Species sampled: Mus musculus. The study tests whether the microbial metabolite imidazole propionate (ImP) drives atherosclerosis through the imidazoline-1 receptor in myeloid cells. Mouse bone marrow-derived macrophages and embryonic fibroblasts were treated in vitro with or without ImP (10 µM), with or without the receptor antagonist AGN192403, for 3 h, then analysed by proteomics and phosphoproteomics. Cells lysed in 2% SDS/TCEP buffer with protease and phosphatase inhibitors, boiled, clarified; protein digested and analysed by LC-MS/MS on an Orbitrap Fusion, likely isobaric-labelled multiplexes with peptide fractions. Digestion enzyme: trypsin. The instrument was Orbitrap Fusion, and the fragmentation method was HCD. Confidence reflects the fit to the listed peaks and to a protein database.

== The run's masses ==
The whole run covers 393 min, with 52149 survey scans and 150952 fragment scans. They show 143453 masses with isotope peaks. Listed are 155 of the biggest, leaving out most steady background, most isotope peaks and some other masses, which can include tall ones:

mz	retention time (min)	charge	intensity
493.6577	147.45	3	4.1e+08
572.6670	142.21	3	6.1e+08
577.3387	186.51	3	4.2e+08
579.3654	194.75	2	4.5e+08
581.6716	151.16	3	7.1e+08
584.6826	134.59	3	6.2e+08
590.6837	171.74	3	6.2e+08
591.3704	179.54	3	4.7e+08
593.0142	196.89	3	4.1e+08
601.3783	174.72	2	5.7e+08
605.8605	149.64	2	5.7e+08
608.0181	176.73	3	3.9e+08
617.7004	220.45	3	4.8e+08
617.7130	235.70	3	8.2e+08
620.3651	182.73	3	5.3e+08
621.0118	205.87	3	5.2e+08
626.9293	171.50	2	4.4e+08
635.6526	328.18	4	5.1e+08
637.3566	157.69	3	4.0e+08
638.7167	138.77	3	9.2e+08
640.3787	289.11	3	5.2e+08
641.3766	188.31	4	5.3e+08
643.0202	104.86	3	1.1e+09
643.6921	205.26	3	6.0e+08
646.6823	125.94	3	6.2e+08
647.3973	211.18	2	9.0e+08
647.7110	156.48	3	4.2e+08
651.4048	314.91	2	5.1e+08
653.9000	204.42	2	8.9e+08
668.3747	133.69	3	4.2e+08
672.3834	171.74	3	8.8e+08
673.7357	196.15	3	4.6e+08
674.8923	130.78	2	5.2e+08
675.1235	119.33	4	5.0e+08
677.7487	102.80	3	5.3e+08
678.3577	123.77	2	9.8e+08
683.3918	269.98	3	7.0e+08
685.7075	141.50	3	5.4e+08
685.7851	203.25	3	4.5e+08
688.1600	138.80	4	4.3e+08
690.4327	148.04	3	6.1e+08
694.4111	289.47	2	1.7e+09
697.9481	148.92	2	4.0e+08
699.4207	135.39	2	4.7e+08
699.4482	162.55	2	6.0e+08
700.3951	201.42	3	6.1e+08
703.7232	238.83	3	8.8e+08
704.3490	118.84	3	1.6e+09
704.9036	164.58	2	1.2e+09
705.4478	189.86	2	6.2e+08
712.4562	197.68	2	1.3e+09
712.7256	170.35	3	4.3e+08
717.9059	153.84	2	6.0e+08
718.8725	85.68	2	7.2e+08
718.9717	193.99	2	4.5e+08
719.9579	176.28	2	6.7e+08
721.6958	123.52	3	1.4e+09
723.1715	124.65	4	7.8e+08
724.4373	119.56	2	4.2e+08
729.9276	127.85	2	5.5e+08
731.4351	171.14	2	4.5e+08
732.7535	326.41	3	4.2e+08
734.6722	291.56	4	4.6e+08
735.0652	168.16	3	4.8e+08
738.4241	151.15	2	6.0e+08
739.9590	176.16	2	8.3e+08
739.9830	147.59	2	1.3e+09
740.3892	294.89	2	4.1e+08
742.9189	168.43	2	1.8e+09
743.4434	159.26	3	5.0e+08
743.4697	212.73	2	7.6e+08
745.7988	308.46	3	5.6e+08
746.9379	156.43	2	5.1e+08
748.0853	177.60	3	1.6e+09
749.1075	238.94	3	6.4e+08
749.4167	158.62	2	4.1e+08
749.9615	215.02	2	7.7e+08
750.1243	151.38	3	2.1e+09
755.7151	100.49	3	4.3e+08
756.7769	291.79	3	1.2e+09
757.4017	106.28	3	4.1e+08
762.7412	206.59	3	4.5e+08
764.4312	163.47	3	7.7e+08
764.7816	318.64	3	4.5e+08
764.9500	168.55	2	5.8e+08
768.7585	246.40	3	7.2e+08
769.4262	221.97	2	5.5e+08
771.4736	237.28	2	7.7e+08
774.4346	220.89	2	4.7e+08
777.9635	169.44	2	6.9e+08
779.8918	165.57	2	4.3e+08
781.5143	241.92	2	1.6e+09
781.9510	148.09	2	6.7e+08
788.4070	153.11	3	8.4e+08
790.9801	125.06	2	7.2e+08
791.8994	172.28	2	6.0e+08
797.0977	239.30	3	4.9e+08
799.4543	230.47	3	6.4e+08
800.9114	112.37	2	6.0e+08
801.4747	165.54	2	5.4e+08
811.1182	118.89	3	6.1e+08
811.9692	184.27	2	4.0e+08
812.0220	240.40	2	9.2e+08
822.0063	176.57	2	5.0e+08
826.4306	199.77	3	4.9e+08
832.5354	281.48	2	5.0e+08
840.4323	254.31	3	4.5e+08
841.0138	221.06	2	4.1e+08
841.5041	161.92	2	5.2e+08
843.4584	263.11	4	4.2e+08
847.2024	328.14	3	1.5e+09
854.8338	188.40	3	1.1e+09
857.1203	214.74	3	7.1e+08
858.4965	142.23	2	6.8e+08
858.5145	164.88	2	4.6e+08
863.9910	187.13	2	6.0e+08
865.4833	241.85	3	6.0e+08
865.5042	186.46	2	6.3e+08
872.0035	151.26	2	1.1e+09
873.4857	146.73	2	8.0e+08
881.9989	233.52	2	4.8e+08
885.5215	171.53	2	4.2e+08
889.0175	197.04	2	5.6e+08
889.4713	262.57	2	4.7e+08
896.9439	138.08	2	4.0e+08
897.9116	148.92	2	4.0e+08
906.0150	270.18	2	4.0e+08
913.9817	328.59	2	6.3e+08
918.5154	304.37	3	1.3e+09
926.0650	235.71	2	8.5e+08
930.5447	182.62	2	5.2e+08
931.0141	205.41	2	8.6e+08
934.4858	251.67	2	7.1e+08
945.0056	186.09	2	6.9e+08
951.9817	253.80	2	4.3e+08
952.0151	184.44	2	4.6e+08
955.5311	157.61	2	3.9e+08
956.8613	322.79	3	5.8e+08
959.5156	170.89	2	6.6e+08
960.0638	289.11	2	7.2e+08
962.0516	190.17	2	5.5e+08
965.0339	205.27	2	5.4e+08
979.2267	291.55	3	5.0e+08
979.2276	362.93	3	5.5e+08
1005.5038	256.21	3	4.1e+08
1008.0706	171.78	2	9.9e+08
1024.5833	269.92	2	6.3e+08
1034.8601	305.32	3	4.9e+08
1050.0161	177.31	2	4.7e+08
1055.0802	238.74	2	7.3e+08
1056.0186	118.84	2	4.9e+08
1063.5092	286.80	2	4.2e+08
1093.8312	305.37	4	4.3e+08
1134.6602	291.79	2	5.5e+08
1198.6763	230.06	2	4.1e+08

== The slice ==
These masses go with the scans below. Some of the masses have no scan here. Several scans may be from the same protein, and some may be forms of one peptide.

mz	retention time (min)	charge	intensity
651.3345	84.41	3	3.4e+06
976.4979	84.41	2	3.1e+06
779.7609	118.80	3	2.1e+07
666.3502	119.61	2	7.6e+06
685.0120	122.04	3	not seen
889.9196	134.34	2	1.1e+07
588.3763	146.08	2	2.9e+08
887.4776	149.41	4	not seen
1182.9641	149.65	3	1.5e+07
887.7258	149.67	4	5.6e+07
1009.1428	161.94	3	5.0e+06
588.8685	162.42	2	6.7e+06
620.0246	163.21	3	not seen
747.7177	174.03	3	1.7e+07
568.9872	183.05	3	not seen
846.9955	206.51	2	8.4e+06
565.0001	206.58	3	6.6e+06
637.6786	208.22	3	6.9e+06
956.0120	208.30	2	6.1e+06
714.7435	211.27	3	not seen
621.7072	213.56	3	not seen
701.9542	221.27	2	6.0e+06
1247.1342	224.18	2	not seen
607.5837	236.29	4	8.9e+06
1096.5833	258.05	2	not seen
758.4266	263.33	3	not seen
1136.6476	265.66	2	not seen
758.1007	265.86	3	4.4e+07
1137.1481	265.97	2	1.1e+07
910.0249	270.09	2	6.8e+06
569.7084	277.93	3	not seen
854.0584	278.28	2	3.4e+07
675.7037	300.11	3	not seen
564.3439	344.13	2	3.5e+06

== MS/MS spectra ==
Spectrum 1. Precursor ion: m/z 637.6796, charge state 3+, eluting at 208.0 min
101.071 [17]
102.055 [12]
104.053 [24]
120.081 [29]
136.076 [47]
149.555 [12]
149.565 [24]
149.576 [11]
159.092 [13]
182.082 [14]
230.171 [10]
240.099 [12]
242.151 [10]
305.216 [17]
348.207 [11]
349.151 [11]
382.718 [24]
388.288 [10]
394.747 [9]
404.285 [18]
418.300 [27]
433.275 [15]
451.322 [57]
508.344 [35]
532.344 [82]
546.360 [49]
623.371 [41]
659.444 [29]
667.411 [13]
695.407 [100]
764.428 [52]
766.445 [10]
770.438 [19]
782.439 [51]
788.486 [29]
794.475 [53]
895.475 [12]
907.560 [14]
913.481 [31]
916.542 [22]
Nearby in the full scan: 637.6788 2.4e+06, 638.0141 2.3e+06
Matched peaks:
451.322 y1+ +K(tmtpro)
508.344 y2+ +G
623.371 y3+ +N(deam)
770.438 y4+ +F
433.275 b2+ +(tmtpro)-GA
532.344 b3+ +V
695.407 b4+ +Y
782.439 b5+ +S
913.481 b6+ +M
764.428 b5-H2O+
895.475 b6-H2O+
667.411 a4+
102.055 imm(E)
104.053 imm(M)
120.081 imm(F)
136.076 imm(Y)
305.216 whole tag
Candidate: (tmtpro)-GAVYSMVEFN(deam)GK(tmtpro)
ID confidence: 99%

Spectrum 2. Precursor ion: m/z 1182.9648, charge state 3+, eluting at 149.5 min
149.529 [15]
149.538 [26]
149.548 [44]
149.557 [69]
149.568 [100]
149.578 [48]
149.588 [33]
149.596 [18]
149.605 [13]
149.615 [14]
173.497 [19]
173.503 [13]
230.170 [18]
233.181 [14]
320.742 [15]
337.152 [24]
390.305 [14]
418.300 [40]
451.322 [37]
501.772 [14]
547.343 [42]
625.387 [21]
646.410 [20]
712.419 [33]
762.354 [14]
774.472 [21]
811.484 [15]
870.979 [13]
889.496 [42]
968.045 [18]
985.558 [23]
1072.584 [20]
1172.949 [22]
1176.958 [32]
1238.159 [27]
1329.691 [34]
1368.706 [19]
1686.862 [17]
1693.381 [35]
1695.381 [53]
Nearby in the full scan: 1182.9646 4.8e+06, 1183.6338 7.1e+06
Matched peaks:
451.322 y1+ +K(tmtpro)
625.387 y3+ +SS
712.419 y4+ +S
811.484 y5+ +V
985.558 y7+ +SS
1072.584 y8+ +S
1329.691 y25++
418.300 b1+ +(tmtpro)-I
547.343 b2+ +E
646.410 b3+ +V
774.472 b4+ +Q
889.496 b5+ +D
1238.159 b22++
1368.706 b25++ +SSS
390.305 a1+
1176.958 prec-H2O+++
Candidate: (tmtpro)-IEVQDSSGGTTALRPSASTQALSSSVSSSK(tmtpro)
ID confidence: 90%

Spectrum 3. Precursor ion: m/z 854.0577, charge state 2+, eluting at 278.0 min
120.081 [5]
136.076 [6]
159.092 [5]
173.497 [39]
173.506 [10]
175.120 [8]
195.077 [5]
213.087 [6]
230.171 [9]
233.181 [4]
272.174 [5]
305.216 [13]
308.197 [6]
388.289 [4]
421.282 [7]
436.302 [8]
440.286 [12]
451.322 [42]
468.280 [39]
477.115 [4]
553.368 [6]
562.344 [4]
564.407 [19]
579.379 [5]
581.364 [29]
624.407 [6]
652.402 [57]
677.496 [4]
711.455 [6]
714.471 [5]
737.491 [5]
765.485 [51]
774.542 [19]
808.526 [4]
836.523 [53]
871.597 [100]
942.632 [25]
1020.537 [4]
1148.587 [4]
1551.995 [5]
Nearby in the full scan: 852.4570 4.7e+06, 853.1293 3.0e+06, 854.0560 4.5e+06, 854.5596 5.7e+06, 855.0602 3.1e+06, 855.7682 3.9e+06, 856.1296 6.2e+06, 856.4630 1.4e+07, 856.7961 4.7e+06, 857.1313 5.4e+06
Matched peaks:
451.322 y1+ +K(tmtpro)
564.407 y2+ +I
677.496 y3+ +I
774.542 y4+ +P
871.597 y5+ +P
436.302 y5++
942.632 y6+ +A
468.280 b1+ +(tmtpro)-Y
581.364 b2+ +L
652.402 b3+ +A
765.485 b4+ +I
836.523 b5+ +A
440.286 a1+
553.368 a2+
624.407 a3+
737.491 a4+
808.526 a5+
308.197 internal-PPI
421.282 internal-PPII
136.076 imm(Y)
305.216 whole tag
Candidate: (tmtpro)-YLAIAPPIIK(tmtpro)
ID confidence: 99%

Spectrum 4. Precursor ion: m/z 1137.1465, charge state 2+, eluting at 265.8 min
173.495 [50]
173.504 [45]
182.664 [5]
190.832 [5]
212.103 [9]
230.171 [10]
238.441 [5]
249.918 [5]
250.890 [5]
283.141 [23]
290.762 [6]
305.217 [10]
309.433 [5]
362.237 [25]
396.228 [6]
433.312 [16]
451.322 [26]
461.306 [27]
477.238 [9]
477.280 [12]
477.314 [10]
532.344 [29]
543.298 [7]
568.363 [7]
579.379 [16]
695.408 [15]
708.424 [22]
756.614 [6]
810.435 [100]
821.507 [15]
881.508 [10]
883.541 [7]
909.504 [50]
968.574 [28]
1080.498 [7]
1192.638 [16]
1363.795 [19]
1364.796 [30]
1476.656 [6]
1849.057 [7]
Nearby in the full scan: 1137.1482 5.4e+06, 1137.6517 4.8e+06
Matched peaks:
451.322 y1+ +K(tmtpro)
579.379 y2+ +Q
708.424 y3+ +E
821.507 y4+ +L
968.574 y5+ +F
1363.795 y9+
362.237 b1+ +(tmtpro)-G
461.306 b2+ +V
532.344 b3+ +A
695.408 b4+ +Y
810.435 b5+ +D
909.504 b6+ +V
433.312 a2+
881.508 a6+
212.103 internal-PN
283.141 internal-PNA
396.228 internal-PNAI
543.298 internal-PNAIF
305.217 whole tag
1364.796 y9+ 13C
Candidate: (tmtpro)-GVAYDVPNAIFLEQK(tmtpro) at M+1
ID confidence: 95%

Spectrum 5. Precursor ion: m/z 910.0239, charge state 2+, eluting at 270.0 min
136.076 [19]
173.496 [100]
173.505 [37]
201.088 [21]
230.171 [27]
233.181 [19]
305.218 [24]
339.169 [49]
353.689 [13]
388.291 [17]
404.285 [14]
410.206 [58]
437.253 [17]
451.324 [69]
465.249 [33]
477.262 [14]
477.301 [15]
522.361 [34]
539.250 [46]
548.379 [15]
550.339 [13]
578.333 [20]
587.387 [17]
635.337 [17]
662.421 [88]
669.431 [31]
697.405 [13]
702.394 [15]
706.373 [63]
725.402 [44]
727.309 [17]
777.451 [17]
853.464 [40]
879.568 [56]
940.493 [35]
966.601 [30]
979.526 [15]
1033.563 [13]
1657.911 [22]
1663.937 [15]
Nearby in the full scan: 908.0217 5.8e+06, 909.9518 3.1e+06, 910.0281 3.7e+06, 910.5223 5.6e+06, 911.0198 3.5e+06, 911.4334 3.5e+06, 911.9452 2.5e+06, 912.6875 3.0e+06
Matched peaks:
451.324 y1+ +K(tmtpro)
522.361 y2+ +A
669.431 y3+ +F
879.568 y5+ +PL
966.601 y6+ +S
465.249 b1+ +(tmtpro)-C(cam)
578.333 b2+ +L
725.402 b3+ +F
853.464 b4+ +Q
940.493 b5+ +S
437.253 a1+
550.339 a2+
697.405 a3+
305.218 whole tag
Candidate: (tmtpro)-C(cam)LFQSPLFAK(tmtpro)
ID confidence: 99%

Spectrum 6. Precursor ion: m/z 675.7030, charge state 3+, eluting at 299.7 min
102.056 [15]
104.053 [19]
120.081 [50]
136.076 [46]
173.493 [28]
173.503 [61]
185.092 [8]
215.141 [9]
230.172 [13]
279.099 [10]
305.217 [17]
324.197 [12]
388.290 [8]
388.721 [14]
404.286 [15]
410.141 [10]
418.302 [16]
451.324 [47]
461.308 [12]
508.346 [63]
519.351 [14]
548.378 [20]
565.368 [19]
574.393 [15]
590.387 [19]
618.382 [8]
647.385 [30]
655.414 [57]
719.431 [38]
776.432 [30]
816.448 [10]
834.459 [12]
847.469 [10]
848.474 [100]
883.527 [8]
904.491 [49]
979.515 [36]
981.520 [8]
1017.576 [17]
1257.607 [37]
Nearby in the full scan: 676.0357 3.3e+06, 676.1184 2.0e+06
Matched peaks:
451.324 y1+ +K(tmtpro)
508.346 y2+ +G
655.414 y3+ +F
883.527 y5+ +DI
418.302 b1+ +(tmtpro)-I
519.351 b2+ +T
590.387 b3+ +A
719.431 b4+ +E
848.474 b5+ +E
979.515 b6+ +M
1257.607 b8+ +YD
279.099 internal-YD
410.141 internal-MYD
102.056 imm(E)
104.053 imm(M)
120.081 imm(F)
136.076 imm(Y)
305.217 whole tag
Candidate: (tmtpro)-ITAEEMYDIFGK(tmtpro)
ID confidence: 99%

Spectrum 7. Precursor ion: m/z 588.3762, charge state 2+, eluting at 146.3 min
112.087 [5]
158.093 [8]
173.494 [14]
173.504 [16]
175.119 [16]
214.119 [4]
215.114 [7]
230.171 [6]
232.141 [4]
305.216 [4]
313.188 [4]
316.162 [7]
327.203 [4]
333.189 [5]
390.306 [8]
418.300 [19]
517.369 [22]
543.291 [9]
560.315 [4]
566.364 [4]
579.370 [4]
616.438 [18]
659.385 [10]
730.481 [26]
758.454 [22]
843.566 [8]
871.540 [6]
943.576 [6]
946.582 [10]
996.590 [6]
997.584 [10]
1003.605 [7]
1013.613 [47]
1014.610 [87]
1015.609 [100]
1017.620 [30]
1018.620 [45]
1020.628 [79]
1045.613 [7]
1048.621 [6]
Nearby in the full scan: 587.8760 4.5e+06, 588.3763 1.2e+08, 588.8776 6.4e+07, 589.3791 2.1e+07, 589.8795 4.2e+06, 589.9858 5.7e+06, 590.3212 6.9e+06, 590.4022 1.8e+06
Matched peaks:
175.119 y1+ +R
232.141 y2+ +G
333.189 y3+ +T
560.315 y5+ +NL
659.385 y6+ +V
758.454 y7+ +V
418.300 b1+ +(tmtpro)-I
517.369 b2+ +V
616.438 b3+ +V
730.481 b4+ +N
843.566 b5+ +L
158.093 y1-NH3+
215.114 y2-NH3+
316.162 y3-NH3+
543.291 y5-NH3+
390.306 a1+
579.370 prec-H2O++
313.188 internal-VVN
327.203 internal-VNL
112.087 imm(R-NH3)
305.216 whole tag
Candidate: (tmtpro)-IVVNLTGR
ID confidence: 99%

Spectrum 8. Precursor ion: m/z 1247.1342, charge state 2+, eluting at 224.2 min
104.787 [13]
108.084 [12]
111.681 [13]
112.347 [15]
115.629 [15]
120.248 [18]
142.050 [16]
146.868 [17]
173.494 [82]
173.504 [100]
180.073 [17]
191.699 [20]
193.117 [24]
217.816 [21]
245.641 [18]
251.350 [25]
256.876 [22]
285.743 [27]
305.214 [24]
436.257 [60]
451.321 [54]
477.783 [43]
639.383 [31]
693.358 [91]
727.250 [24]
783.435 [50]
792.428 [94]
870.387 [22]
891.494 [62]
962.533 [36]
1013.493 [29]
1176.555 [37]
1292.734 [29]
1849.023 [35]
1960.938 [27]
Matched peaks:
451.321 y1+ +K(tmtpro)
639.383 y3+ +GM
783.435 y5+ +GS
1013.493 y7+ +DD
1176.555 y8+ +Y
436.257 b1+ +(tmtpro)-M
693.358 b3+ +QE
792.428 b4+ +V
891.494 b5+ +V
962.533 b6+ +A
305.214 whole tag
Candidate: (tmtpro)-MQEVVANLQYDDGSGMK(tmtpro)
ID confidence: 99%

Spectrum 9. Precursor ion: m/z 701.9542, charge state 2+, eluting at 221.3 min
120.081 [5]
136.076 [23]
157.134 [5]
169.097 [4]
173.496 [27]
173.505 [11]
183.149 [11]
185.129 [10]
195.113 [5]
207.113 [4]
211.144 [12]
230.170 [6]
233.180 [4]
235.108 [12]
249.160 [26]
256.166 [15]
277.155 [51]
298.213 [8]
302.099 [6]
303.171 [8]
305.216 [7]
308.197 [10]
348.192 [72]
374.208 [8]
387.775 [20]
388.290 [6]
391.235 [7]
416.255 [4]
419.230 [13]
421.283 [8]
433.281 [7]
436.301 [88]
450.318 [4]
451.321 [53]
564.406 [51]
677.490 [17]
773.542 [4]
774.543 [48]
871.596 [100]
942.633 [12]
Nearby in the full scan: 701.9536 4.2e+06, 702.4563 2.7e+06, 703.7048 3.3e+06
Against scan 3, the neutral mass is about 304.21 Da lighter. Recurring here: scan 3's y1+, y2+, y3+, y4+, y5+, y5++ and y6+. Shifted by that mass: that scan's b2+ to 277.155, b3+ to 348.192.
Matched peaks:
451.321 y1+ +K(tmtpro)
564.406 y2+ +I
677.490 y3+ +I
774.543 y4+ +P
871.596 y5+ +P
436.301 y5++
942.633 y6+ +A
277.155 b2+ +YL
348.192 b3+ +A
249.160 a2+
157.134 internal-LA-CO
169.097 internal-AP
183.149 internal-PI-CO
185.129 internal-LA
195.113 internal-PP
211.144 internal-PI
256.166 internal-AIA
298.213 internal-LAI
308.197 internal-PPI
421.283 internal-PPII
136.076 imm(Y)
305.216 whole tag
Candidate: YLAIAPPIIK(tmtpro)
ID confidence: 99%

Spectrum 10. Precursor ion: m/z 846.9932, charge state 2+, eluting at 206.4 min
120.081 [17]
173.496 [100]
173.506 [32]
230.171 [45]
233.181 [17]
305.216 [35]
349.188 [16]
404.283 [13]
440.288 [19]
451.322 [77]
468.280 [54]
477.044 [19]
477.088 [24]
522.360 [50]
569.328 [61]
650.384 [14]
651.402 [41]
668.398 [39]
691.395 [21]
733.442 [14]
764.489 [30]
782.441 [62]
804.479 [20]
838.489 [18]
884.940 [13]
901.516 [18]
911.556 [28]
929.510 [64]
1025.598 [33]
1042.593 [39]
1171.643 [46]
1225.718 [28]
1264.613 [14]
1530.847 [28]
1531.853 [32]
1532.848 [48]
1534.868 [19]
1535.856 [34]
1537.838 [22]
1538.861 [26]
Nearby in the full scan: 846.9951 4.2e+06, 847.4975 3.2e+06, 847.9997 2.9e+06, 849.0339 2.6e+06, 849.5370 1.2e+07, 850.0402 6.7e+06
Matched peaks:
451.322 y1+ +K(tmtpro)
522.360 y2+ +A
651.402 y3+ +E
764.489 y4+ +L
911.556 y5+ +F
1025.598 y6+ +N
1225.718 y8+ +TV
468.280 b1+ +(tmtpro)-Y
569.328 b2+ +T
668.398 b3+ +V
782.441 b4+ +N
929.510 b5+ +F
1042.593 b6+ +L
1171.643 b7+ +E
650.384 b3-H2O+
440.288 a1+
901.516 a5+
838.489 prec-NH3++
120.081 imm(F)
305.216 whole tag
Candidate: (tmtpro)-YTVNFLEAK(tmtpro)
ID confidence: 99%

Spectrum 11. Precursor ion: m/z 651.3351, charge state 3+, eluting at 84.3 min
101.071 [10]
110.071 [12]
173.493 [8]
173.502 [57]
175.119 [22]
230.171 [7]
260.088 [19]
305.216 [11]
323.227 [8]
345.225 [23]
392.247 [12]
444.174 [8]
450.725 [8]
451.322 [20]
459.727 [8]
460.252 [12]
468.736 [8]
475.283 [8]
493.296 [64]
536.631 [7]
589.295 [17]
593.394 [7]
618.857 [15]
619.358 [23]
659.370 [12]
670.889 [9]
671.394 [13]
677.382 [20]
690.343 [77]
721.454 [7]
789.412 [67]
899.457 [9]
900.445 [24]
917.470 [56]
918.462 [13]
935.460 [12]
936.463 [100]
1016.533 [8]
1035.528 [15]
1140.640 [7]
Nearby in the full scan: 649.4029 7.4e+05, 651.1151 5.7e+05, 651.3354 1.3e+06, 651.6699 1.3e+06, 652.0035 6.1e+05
Matched peaks:
175.119 y1+ +R
345.225 y3+ +AV
460.252 y4+ +D
589.295 y5+ +E
690.343 y6+ +T
789.412 y7+ +V
917.470 y8+ +Q
1016.533 y9+ +V
392.247 b1+ +(tmtpro)-S
493.296 b2+ +T
677.382 b4+ +PS
936.463 b7+ +SGD
1035.528 b8+ +V
899.457 y8-H2O+
900.445 y8-NH3+
450.725 y8-NH3++
475.283 b2-H2O+
659.370 b4-H2O+
260.088 internal-SGD
444.174 internal-PSSGD
101.071 imm(Q)
305.216 whole tag
Candidate: (tmtpro)-STPSSGDVQVTEDAVR
ID confidence: 99%

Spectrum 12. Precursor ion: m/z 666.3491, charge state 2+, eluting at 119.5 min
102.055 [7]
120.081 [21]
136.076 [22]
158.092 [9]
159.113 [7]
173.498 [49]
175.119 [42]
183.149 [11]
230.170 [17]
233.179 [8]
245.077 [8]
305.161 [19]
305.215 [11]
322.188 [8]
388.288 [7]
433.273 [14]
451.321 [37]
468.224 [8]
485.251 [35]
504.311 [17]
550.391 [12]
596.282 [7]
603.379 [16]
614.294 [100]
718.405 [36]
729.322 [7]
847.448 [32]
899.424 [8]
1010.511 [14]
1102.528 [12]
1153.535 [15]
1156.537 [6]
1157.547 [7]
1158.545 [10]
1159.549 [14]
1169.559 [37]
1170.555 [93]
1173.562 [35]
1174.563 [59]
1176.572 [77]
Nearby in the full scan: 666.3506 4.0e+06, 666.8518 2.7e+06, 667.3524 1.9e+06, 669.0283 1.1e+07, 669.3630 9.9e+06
Matched peaks:
175.119 y1+ +R
322.188 y2+ +F
485.251 y3+ +Y
614.294 y4+ +E
729.322 y5+ +D
899.424 y7+ +AV
433.273 b2+ +(tmtpro)-GA
504.311 b3+ +A
603.379 b4+ +V
718.405 b5+ +D
847.448 b6+ +E
1010.511 b7+ +Y
158.092 y1-NH3+
305.161 y2-NH3+
468.224 y3-NH3+
596.282 y4-H2O+
245.077 internal-DE
102.055 imm(E)
120.081 imm(F)
136.076 imm(Y)
305.215 whole tag
Candidate: (tmtpro)-GAAVDEYFR
ID confidence: 99%

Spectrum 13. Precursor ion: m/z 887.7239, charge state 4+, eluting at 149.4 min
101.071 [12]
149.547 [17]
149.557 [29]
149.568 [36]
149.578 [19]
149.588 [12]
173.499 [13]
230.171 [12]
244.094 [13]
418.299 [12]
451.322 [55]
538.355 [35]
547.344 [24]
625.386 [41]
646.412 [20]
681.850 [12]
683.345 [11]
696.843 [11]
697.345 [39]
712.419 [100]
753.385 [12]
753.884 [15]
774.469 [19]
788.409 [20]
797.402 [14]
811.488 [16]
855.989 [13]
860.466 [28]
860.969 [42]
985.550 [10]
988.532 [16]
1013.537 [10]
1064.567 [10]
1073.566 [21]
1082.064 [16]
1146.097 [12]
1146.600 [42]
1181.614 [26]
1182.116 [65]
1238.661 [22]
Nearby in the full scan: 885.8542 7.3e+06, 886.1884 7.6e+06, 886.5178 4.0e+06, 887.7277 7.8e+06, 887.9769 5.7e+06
Matched peaks:
451.322 y1+ +K(tmtpro)
538.355 y2+ +S
625.386 y3+ +S
712.419 y4+ +S
811.488 y5+ +V
985.550 y7+ +SS
418.299 b1+ +(tmtpro)-I
547.344 b2+ +E
646.412 b3+ +V
774.469 b4+ +Q
860.466 b14++
1082.064 b19++
1146.097 b20++ +Q
1181.614 b21++ +A
244.094 internal-QD
101.071 imm(Q)
860.969 b14++ 13C
1146.600 b20++ 13C
1182.116 b21++ 13C
Candidate: (tmtpro)-IEVQDSSGGTTALRPSASTQALSSSVSSSK(tmtpro) at M+1
ID confidence: 80%
Other possibilities: (tmtpro)-IEVQDSSGGTTALRPSASTQ(deam)ALSSSVSSSK(tmtpro) (5%)
Deamidation and a 13C precursor both add about 1 Da.

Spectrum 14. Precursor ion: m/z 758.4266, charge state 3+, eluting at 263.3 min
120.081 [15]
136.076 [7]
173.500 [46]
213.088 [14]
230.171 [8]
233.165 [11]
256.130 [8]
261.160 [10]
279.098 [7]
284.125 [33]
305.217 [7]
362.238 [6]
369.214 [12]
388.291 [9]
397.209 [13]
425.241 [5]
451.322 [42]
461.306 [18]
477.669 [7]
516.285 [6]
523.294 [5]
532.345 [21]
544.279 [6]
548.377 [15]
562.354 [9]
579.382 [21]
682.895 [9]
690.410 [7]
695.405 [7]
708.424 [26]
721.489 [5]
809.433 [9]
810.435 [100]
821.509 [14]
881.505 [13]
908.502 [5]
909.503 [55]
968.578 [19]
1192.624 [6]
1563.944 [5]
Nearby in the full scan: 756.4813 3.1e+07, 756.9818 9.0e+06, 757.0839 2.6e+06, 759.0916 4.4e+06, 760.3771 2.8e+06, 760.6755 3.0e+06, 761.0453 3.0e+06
Matched peaks:
451.322 y1+ +K(tmtpro)
579.382 y2+ +Q
708.424 y3+ +E
821.509 y4+ +L
968.578 y5+ +F
682.895 y9++
362.238 b1+ +(tmtpro)-G
461.306 b2+ +V
532.345 b3+ +A
695.405 b4+ +Y
810.435 b5+ +D
909.503 b6+ +V
1192.624 b9+ +PN(deam)A
562.354 y2-NH3+
690.410 y3-H2O+
881.505 a6+
213.088 internal-PN(deam)
233.165 internal-IF-CO
261.160 internal-IF
279.098 internal-YD
284.125 internal-PN(deam)A
397.209 internal-PN(deam)AI
544.279 internal-PN(deam)AIF
120.081 imm(F)
136.076 imm(Y)
305.217 whole tag
Candidate: (tmtpro)-GVAYDVPN(deam)AIFLEQK(tmtpro)
ID confidence: 95%

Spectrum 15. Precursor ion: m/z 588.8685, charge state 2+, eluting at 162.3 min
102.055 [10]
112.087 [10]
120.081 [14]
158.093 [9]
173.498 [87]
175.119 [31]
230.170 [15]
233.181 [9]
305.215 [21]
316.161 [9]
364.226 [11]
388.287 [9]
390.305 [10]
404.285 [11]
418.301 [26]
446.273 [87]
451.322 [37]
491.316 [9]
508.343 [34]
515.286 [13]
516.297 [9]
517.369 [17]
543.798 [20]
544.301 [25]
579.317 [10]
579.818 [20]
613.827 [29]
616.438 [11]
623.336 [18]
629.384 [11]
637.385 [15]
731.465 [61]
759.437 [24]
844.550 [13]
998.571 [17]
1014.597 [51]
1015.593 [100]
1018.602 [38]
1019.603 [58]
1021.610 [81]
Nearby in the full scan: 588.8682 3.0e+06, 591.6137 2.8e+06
Relative to scan 7, this peptide measures about 0.98 Da heavier. Shared peaks include that scan's b1+, b2+, b3+ and y1+. Shifted by that mass: scan 7's b4+ to 731.465, b5+ to 844.550, y7+ to 759.437.
Matched peaks:
175.119 y1+ +R
446.273 y4+ +LTG
759.437 y7+ +VVN(deam)
418.301 b1+ +(tmtpro)-I
517.369 b2+ +V
616.438 b3+ +V
731.465 b4+ +N(deam)
844.550 b5+ +L
158.093 y1-NH3+
316.161 y3-NH3+
390.305 a1+
112.087 imm(R-NH3)
305.215 whole tag
Candidate: (tmtpro)-IVVN(deam)LTGR
ID confidence: 99%

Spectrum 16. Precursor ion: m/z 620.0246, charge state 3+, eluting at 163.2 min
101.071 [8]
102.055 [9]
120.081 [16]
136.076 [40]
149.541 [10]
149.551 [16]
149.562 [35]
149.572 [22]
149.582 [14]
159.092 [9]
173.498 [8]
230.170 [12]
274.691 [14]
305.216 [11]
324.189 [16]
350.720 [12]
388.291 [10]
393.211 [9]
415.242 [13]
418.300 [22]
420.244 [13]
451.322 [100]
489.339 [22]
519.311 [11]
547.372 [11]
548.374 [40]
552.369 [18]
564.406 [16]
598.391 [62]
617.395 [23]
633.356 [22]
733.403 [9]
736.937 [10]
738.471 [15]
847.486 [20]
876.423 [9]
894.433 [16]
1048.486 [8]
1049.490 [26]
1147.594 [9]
Matched peaks:
451.322 y1+ +K(tmtpro)
552.369 y2+ +T
738.471 y4+ +SV
420.244 b1+ +(tmtpro)-D
519.311 b2+ +V
894.433 b5+ +QC(cam)S
876.423 b5-H2O+
101.071 imm(Q)
305.216 whole tag
Candidate: (tmtpro)-DVQC(cam)SIISVTK(tmtpro)
ID confidence: 99%

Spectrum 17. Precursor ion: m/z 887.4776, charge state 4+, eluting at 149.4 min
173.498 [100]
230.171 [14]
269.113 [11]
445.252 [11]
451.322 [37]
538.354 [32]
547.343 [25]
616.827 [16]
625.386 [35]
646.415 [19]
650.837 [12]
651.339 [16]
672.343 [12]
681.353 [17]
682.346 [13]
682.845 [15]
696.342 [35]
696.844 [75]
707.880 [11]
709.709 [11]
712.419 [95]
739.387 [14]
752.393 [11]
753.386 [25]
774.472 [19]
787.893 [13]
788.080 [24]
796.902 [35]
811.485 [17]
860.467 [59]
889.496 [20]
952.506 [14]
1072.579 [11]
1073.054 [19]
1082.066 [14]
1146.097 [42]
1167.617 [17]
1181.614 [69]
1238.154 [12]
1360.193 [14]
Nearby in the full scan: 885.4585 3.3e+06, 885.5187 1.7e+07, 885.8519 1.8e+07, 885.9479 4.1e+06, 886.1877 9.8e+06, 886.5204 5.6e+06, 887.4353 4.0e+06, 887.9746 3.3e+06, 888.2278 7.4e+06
Same neutral mass as scan 2, in a different charge state and at about the same time. Recurring here: scan 2's b4+, b5+, b22++, y1+, y3+, y4+, y5+ and y8+.
Matched peaks:
451.322 y1+ +K(tmtpro)
538.354 y2+ +S
625.386 y3+ +S
712.419 y4+ +S
811.485 y5+ +V
1072.579 y8+ +SSS
547.343 b2+ +(tmtpro)-IE
646.415 b3+ +V
774.472 b4+ +Q
889.496 b5+ +D
860.467 b14++
952.506 b16++ +PS
1082.066 b19++ +AST
1146.097 b20++ +Q
1181.614 b21++ +A
1238.154 b22++ +L
1073.054 b19-H2O++
1360.193 b25-NH3++
Candidate: (tmtpro)-IEVQDSSGGTTALRPSASTQALSSSVSSSK(tmtpro)
ID confidence: 99%

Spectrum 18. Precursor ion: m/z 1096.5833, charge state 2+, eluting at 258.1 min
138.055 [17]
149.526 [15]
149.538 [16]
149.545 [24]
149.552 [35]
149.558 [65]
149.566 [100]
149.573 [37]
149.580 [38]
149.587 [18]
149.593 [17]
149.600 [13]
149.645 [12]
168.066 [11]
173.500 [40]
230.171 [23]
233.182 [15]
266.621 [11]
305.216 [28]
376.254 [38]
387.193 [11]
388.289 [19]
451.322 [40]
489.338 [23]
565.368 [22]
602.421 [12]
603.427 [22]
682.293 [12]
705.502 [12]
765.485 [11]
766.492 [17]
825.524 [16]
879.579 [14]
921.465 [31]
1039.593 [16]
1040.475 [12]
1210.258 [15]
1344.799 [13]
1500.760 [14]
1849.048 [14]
Matched peaks:
451.322 y1+ +K(tmtpro)
565.368 y2+ +N
825.524 y4+ +LF
1500.760 y11+
376.254 b1+ +(tmtpro)-A
921.465 b7+
305.216 whole tag
Candidate: (tmtpro)-ATSQGGDLMSDLFNK(tmtpro)
ID confidence: 90%

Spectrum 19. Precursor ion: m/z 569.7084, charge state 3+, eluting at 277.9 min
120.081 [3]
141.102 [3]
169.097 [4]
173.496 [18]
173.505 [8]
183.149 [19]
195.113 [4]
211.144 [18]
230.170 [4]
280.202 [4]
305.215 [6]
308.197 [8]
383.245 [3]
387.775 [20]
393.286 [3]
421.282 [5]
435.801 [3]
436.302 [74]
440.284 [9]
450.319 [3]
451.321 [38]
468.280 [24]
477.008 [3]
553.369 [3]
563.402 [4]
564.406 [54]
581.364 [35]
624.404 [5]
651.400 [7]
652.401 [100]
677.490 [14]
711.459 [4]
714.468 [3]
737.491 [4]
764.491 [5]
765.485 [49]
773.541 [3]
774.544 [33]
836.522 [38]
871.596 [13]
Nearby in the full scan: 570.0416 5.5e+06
The same neutral mass as scan 3, in a different charge state and at about the same time. Recurring here: scan 3's b4+, b5+, y1+, y2+, y3+, y4+, y5+ and y5++.
Matched peaks:
451.321 y1+ +K(tmtpro)
564.406 y2+ +I
677.490 y3+ +I
774.544 y4+ +P
387.775 y4++
871.596 y5+ +P
436.302 y5++
468.280 b1+ +(tmtpro)-Y
581.364 b2+ +L
652.401 b3+ +A
765.485 b4+ +I
836.522 b5+ +A
440.284 a1+
553.369 a2+
624.404 a3+
737.491 a4+
141.102 internal-AP-CO
169.097 internal-AP
183.149 internal-PI-CO
195.113 internal-PP
211.144 internal-PI
308.197 internal-PPI
421.282 internal-PPII
305.215 whole tag
Candidate: (tmtpro)-YLAIAPPIIK(tmtpro)
ID confidence: 99%

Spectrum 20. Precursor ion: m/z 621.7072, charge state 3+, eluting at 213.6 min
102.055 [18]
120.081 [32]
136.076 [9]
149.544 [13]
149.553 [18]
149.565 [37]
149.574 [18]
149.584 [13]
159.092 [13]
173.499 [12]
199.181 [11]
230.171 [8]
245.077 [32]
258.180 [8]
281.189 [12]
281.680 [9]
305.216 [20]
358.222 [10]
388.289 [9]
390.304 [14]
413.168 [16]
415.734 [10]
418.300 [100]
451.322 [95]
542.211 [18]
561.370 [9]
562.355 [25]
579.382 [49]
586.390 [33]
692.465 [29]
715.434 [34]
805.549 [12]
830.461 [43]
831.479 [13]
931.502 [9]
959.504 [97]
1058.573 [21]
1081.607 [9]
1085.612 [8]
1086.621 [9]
Matched peaks:
451.322 y1+ +K(tmtpro)
579.382 y2+ +Q
692.465 y3+ +L
805.549 y4+ +L
418.300 b1+ +(tmtpro)-L
586.390 b3+ +PA
715.434 b4+ +E
830.461 b5+ +D
959.504 b6+ +E
1058.573 b7+ +V
561.370 y2-H2O+
562.355 y2-NH3+
281.680 y2-NH3++
390.304 a1+
245.077 internal-ED
413.168 internal-PAED
542.211 internal-PAEDE
102.055 imm(E)
305.216 whole tag
Candidate: (tmtpro)-LPAEDEVLLQK(tmtpro)
ID confidence: 99%

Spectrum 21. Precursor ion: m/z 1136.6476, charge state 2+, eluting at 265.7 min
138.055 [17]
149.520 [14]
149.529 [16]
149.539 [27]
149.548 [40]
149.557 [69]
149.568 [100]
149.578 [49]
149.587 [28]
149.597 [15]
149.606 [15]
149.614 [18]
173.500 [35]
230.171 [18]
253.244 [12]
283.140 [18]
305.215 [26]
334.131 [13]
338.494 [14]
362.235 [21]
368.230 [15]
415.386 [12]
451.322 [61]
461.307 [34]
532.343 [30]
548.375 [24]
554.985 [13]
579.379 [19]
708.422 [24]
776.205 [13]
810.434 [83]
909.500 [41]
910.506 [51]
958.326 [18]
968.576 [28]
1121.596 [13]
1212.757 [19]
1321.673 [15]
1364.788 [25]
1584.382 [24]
Against scan 14, this peptide measures about 0.98 Da lighter. Recurring here: that scan's b2+, b3+, b5+, b6+, y1+, y2+, y3+ and y5+.
Matched peaks:
451.322 y1+ +K(tmtpro)
579.379 y2+ +Q
708.422 y3+ +E
968.576 y5+ +FL
362.235 b1+ +(tmtpro)-G
461.307 b2+ +V
532.343 b3+ +A
810.434 b5+ +YD
909.500 b6+ +V
283.140 internal-PNA
305.215 whole tag
Candidate: (tmtpro)-GVAYDVPNAIFLEQK(tmtpro)
ID confidence: 99%

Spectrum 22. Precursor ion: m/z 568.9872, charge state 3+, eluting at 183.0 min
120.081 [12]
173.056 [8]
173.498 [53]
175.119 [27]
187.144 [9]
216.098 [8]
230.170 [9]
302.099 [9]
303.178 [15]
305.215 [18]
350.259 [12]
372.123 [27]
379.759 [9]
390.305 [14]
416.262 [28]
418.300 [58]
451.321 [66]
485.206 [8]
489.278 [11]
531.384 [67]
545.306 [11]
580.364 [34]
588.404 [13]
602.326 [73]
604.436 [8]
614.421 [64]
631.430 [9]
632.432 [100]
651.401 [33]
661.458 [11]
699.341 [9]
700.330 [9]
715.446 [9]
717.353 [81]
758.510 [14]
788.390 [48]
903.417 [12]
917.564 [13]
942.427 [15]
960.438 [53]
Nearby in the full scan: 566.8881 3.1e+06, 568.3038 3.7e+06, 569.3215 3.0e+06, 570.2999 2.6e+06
Matched peaks:
175.119 y1+ +R
303.178 y2+ +Q
416.262 y3+ +I
545.306 y4+ +E
602.326 y5+ +G
717.353 y6+ +N(deam)
788.390 y7+ +A
903.417 y8+ +D
960.438 y9+ +G
418.300 b1+ +(tmtpro)-L
531.384 b2+ +L
632.432 b3+ +T
917.564 b6+ +IGD
699.341 y6-H2O+
700.330 y6-NH3+
942.427 y9-H2O+
614.421 b3-H2O+
390.305 a1+
604.436 a3+
173.056 internal-GD
302.099 internal-DAN(deam)
305.215 whole tag
Candidate: (tmtpro)-LLTIGDAN(deam)GEIQR
ID confidence: 99%

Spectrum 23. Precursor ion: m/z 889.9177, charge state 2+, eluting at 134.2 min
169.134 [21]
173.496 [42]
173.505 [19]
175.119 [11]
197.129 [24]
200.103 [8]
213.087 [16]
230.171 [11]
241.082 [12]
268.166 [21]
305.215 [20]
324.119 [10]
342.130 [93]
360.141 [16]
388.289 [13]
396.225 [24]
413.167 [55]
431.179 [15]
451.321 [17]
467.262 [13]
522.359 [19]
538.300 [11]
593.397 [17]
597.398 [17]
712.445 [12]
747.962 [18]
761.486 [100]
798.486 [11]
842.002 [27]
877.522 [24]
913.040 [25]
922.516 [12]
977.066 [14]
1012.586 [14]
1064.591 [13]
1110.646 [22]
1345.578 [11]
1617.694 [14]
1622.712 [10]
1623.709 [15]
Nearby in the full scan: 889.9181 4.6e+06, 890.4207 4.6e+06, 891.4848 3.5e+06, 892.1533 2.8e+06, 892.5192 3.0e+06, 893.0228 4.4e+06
Matched peaks:
175.119 y1+ +R
1345.578 y11+
305.215 whole tag
Candidate: (tmtpro)-EYFQSWGESGER
ID confidence: 60%

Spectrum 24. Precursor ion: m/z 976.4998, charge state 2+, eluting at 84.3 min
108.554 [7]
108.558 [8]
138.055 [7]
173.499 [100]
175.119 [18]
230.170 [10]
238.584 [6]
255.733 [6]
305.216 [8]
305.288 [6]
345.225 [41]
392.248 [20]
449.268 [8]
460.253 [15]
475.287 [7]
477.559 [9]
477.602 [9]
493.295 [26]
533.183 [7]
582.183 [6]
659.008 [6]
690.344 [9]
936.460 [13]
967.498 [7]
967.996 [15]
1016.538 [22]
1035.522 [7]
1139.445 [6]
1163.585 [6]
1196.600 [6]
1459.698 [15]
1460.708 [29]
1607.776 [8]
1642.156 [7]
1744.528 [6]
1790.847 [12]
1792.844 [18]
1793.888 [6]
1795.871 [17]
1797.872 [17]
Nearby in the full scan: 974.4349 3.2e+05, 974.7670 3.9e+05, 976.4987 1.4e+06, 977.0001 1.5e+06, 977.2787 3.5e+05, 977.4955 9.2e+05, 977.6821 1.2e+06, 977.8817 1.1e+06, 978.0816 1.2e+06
Same neutral mass as scan 11, in a different charge state and at about the same time. Recurring here: scan 11's b2+, b7+, b8+, y1+, y3+, y4+, y6+ and y9+.
Matched peaks:
175.119 y1+ +R
345.225 y3+ +AV
460.253 y4+ +D
690.344 y6+ +TE
1016.538 y9+ +VQV
1459.698 y14+
392.248 b1+ +(tmtpro)-S
493.295 b2+ +T
936.460 b7+
1035.522 b8+ +V
1163.585 b9+ +Q
1607.776 b13+
475.287 b2-H2O+
967.498 prec-H2O++
967.996 prec-NH3++
305.216 whole tag
Candidate: (tmtpro)-STPSSGDVQVTEDAVR
ID confidence: 99%

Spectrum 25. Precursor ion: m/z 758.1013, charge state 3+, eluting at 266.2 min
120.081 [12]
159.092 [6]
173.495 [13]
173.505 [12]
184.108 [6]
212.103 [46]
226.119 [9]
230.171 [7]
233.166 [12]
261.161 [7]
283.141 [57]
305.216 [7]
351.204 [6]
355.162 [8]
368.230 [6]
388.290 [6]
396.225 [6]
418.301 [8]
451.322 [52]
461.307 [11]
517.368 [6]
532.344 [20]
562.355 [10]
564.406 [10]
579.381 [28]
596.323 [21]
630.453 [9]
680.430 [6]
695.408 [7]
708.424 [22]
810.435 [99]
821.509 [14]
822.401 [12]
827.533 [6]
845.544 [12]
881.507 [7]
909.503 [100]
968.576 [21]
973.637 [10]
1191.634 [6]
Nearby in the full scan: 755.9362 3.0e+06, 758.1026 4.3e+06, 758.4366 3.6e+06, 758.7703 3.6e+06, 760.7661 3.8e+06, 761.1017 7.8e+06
Same neutral mass as scan 21, in a different charge state. Shared peaks include scan 21's b2+, b3+, b5+, b6+, y1+, y2+, y3+ and y5+.
Matched peaks:
451.322 y1+ +K(tmtpro)
579.381 y2+ +Q
708.424 y3+ +E
821.509 y4+ +L
968.576 y5+ +F
461.307 b2+ +(tmtpro)-GV
532.344 b3+ +A
695.408 b4+ +Y
810.435 b5+ +D
909.503 b6+ +V
1191.634 b9+ +PNA
562.355 y2-NH3+
881.507 a6+
184.108 internal-PN-CO
212.103 internal-PN
233.166 internal-IF-CO
261.161 internal-IF
283.141 internal-PNA
396.225 internal-PNAI
120.081 imm(F)
305.216 whole tag
Candidate: (tmtpro)-GVAYDVPNAIFLEQK(tmtpro)
ID confidence: 99%

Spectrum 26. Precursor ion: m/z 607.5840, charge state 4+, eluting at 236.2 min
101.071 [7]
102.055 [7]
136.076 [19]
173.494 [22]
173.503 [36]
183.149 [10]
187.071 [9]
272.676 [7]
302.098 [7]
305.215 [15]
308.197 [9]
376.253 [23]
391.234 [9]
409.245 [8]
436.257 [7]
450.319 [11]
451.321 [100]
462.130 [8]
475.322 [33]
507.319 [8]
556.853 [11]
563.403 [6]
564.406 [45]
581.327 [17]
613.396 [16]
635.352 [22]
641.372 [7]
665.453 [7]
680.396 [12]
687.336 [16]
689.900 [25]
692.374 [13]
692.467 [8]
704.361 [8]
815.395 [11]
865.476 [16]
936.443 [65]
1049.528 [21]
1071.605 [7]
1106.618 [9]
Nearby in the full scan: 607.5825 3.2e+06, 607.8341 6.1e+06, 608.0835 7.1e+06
Matched peaks:
451.321 y1+ +K(tmtpro)
564.406 y2+ +L
692.467 y3+ +Q
1071.605 y6+ +TYD
641.372 y8++ +PL
689.900 y9++ +P
376.253 b1+ +(tmtpro)-A
475.322 b2+ +V
635.352 b3+ +C(cam)
692.374 b4+ +G
936.443 b6+ +ED
1049.528 b7+ +L
187.071 internal-GE
302.098 internal-GED
308.197 internal-LPP
409.245 internal-PPLT
462.130 internal-C(cam)GED
687.336 internal-PPLTYD
101.071 imm(Q)
102.055 imm(E)
136.076 imm(Y)
305.215 whole tag
Candidate: (tmtpro)-AVC(cam)GEDLPPLTYDQLK(tmtpro)
ID confidence: 99%
Likely co-fragmented peptide: (tmtpro)-FEVQGLQPNGEEMTLK(tmtpro)/4 at m/z 607.83, with b2+ 581.327, y3+ 665.453, b3+ 680.396, b5+ 865.476, b7+ 1106.618

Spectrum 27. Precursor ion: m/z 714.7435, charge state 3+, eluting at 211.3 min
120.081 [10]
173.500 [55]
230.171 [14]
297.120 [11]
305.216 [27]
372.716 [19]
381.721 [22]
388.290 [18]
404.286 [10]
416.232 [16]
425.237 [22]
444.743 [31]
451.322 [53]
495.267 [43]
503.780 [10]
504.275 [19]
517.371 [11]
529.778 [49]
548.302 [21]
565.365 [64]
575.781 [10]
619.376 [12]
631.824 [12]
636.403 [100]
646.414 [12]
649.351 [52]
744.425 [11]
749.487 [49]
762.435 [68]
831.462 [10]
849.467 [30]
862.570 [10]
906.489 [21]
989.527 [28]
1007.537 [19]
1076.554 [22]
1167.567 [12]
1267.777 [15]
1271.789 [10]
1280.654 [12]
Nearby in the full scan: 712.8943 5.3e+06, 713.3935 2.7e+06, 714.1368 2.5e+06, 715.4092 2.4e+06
Matched peaks:
451.322 y1+ +K(tmtpro)
565.365 y2+ +N
636.403 y3+ +A
749.487 y4+ +I
862.570 y5+ +L
548.302 b3+ +(tmtpro)-AGD
649.351 b4+ +T
762.435 b5+ +L
849.467 b6+ +S
906.489 b7+ +G
1007.537 b8+ +T
1167.567 b9+ +C(cam)
1280.654 b10+ +L
619.376 y3-NH3+
744.425 b5-H2O+
831.462 b6-H2O+
989.527 b8-H2O+
305.216 whole tag
Candidate: (tmtpro)-AGDTLSGTC(cam)LLIANK(tmtpro)
ID confidence: 99%

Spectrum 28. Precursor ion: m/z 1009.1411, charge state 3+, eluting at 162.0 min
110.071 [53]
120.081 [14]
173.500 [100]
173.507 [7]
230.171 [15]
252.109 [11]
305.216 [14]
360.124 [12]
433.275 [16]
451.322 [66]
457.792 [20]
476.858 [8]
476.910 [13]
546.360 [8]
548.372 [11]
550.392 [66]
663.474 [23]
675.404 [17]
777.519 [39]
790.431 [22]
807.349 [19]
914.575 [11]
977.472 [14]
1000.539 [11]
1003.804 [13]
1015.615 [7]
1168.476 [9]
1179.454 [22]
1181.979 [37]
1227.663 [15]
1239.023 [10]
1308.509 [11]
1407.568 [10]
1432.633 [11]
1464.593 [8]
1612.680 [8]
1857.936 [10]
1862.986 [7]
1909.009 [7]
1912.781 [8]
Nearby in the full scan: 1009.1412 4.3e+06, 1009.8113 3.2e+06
Matched peaks:
451.322 y1+ +K(tmtpro)
550.392 y2+ +V
663.474 y3+ +I
777.519 y4+ +N
914.575 y5+ +H
457.792 y5++
360.124 b3+ +(ac)-MEG
807.349 b6+ +YQR
1179.454 b9+ +PC(cam)D
1308.509 b10+ +E
1407.568 b11+ +V
1464.593 b12+ +G
1181.979 b20++
252.109 internal-HN
110.071 imm(H)
120.081 imm(F)
305.216 whole tag
Candidate: (ac)-MEGYQRPC(cam)DEVGFNADEAHNIVK(tmtpro)
ID confidence: 99%

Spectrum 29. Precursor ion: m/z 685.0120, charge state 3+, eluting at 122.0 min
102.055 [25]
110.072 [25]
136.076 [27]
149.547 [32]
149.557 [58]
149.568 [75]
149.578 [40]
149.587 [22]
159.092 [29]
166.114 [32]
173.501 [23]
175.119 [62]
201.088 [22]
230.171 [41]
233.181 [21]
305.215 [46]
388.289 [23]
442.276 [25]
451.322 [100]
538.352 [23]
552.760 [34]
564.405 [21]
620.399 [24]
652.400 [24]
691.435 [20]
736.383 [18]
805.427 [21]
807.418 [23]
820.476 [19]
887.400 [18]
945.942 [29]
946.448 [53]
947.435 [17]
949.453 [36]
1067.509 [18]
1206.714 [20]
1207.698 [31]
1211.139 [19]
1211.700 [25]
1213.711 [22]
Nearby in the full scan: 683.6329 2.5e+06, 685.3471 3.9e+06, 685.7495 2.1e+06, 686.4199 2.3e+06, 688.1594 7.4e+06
Matched peaks:
175.119 y1+ +R
166.114 y2++ +R
552.760 y8++
620.399 b3+ +(tmtpro)-TLT
691.435 b4+ +A
820.476 b5+ +E
887.400 y6-NH3+
102.055 imm(E)
159.092 imm(W)
305.215 whole tag
Candidate: (tmtpro)-TLTAEEAEEEWERR
ID confidence: 90%

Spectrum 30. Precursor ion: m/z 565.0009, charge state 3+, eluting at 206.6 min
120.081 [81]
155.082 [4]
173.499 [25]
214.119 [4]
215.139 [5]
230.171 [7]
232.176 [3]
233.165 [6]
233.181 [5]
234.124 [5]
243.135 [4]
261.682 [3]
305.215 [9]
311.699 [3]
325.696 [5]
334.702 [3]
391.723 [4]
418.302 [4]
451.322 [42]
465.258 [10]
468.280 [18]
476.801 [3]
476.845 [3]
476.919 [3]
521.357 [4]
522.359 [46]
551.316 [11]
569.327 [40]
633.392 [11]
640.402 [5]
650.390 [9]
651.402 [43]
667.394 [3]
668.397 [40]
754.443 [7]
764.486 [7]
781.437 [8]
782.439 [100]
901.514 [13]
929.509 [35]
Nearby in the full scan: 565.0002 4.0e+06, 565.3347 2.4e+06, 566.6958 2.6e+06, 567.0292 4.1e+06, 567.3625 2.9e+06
The same neutral mass as scan 10, at another charge and at about the same time. Shared peaks include that scan's b2+, b3+, b4+, b5+, y1+, y2+, y3+ and y4+.
Matched peaks:
451.322 y1+ +K(tmtpro)
522.359 y2+ +A
261.682 y2++
651.402 y3+ +E
764.486 y4+ +L
468.280 b1+ +(tmtpro)-Y
569.327 b2+ +T
668.397 b3+ +V
782.439 b4+ +N
929.509 b5+ +F
633.392 y3-H2O+
551.316 b2-H2O+
650.390 b3-H2O+
640.402 a3+
754.443 a4+
901.514 a5+
214.119 internal-VN
215.139 internal-LE-CO
243.135 internal-LE
120.081 imm(F)
305.215 whole tag
Candidate: (tmtpro)-YTVNFLEAK(tmtpro)
ID confidence: 99%

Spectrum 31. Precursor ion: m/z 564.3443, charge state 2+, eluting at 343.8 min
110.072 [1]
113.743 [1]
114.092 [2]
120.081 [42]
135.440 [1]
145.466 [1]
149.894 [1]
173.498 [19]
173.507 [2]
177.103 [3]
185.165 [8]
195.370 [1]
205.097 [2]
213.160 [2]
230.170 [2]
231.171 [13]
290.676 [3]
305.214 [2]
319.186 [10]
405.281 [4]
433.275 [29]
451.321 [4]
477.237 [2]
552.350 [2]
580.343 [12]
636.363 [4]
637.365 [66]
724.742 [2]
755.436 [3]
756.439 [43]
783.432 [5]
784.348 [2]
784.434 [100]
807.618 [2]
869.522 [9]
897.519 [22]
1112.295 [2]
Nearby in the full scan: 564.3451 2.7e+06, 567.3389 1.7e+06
Matched peaks:
231.171 y2+ +VL
433.275 b1+ +(tmtpro)-Q
580.343 b2+ +F
637.365 b3+ +G
784.434 b4+ +F
897.519 b5+ +I
114.092 y1-H2O+
213.160 y2-H2O+
405.281 a1+
552.350 a2+
756.439 a4+
869.522 a5+
177.103 internal-FG-CO
205.097 internal-FG
120.081 imm(F)
305.214 whole tag
Candidate: (tmtpro)-QFGFIVL
ID confidence: 95%

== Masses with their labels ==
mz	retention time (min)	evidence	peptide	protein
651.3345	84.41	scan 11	(tmtpro)-STPSSGDVQVTEDAVR	Gtf2f1
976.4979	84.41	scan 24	(tmtpro)-STPSSGDVQVTEDAVR	Gtf2f1
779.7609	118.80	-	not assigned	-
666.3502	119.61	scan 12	(tmtpro)-GAAVDEYFR	Carm1
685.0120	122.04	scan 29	(tmtpro)-TLTAEEAEEEWERR	Gtf2f1
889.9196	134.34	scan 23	(tmtpro)-EYFQSWGESGER (uncertain)	Cyp51a1, if the peptide is right
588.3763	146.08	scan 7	(tmtpro)-IVVNLTGR	Rps15a
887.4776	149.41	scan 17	(tmtpro)-IEVQDSSGGTTALRPSASTQALSSSVSSSK(tmtpro)	Ddb1
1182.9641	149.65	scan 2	(tmtpro)-IEVQDSSGGTTALRPSASTQALSSSVSSSK(tmtpro)	Ddb1
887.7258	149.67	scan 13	(tmtpro)-IEVQDSSGGTTALRPSASTQALSSSVSSSK(tmtpro) at M+1 (uncertain)	Ddb1
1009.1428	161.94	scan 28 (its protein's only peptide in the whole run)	(ac)-MEGYQRPC(cam)DEVGFNADEAHNIVK(tmtpro)	Dynlt3 (rests on one peptide)
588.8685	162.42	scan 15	(tmtpro)-IVVN(deam)LTGR	Rps15a
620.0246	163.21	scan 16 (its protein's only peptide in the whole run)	(tmtpro)-DVQC(cam)SIISVTK(tmtpro)	Amd1 (or a close relative) (rests on one peptide)
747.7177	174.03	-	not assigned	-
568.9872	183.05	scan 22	(tmtpro)-LLTIGDAN(deam)GEIQR	Carm1
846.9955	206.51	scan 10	(tmtpro)-YTVNFLEAK(tmtpro)	Carm1
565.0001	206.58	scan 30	(tmtpro)-YTVNFLEAK(tmtpro)	Carm1
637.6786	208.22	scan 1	(tmtpro)-GAVYSMVEFN(deam)GK(tmtpro)	Ddb1
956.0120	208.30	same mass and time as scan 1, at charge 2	(tmtpro)-GAVYSMVEFN(deam)GK(tmtpro)	Ddb1
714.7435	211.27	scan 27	(tmtpro)-AGDTLSGTC(cam)LLIANK(tmtpro)	Carm1
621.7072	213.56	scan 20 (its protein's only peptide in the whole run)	(tmtpro)-LPAEDEVLLQK(tmtpro)	Ppp2r3c (rests on one peptide)
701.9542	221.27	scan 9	YLAIAPPIIK(tmtpro)	Ddb1
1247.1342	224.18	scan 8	(tmtpro)-MQEVVANLQYDDGSGMK(tmtpro)	Ddb1
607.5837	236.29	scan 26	(tmtpro)-AVC(cam)GEDLPPLTYDQLK(tmtpro)	Cyp51a1
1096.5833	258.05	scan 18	(tmtpro)-ATSQGGDLMSDLFNK(tmtpro)	Washc1
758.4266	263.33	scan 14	(tmtpro)-GVAYDVPN(deam)AIFLEQK(tmtpro)	Cyp51a1
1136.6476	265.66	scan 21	(tmtpro)-GVAYDVPNAIFLEQK(tmtpro)	Cyp51a1
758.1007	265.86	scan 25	(tmtpro)-GVAYDVPNAIFLEQK(tmtpro)	Cyp51a1
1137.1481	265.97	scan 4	(tmtpro)-GVAYDVPNAIFLEQK(tmtpro) at M+1	Cyp51a1
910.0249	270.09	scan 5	(tmtpro)-C(cam)LFQSPLFAK(tmtpro)	Carm1
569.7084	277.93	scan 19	(tmtpro)-YLAIAPPIIK(tmtpro)	Ddb1
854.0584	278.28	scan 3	(tmtpro)-YLAIAPPIIK(tmtpro)	Ddb1
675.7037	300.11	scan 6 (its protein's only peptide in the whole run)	(tmtpro)-ITAEEMYDIFGK(tmtpro)	Sf3b6 (rests on one peptide)
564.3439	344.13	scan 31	(tmtpro)-QFGFIVL	Rps15a

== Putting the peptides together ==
- Scans 1, 2, 3, 8, 9, 13, 17 and 19: 4 peptides of DNA damage-binding protein 1 (Ddb1, Q3U1J4). These scans cover residues 245-254, 740-769, 868-879 and 1105-1121 of its 1140 residues.
- Scans 4, 14, 21, 25 and 26: 2 peptides of Lanosterol 14-alpha demethylase (Cyp51a1, Q8K0C4). These scans cover residues 142-156 and 343-358 of its 503 residues. Scan 23 may belong here too.
- Scans 5, 10, 12, 22, 27 and 30: 5 peptides of Histone-arginine methyltransferase CARM1 (Carm1, Q9WVG6). These scans cover residues 38-50, 329-337, 356-364 and 421-445 of its 608 residues.
- Scans 7, 15 and 31: 2 peptides of Small ribosomal subunit protein uS8 (Rps15a, P62245). These scans cover residues 61-68 and 98-104 of its 130 residues.
- Scans 11, 24 and 29: 2 peptides of General transcription factor IIF subunit 1 (Gtf2f1, Q3THK3). These scans cover residues 154-167 and 436-451 of its 508 residues.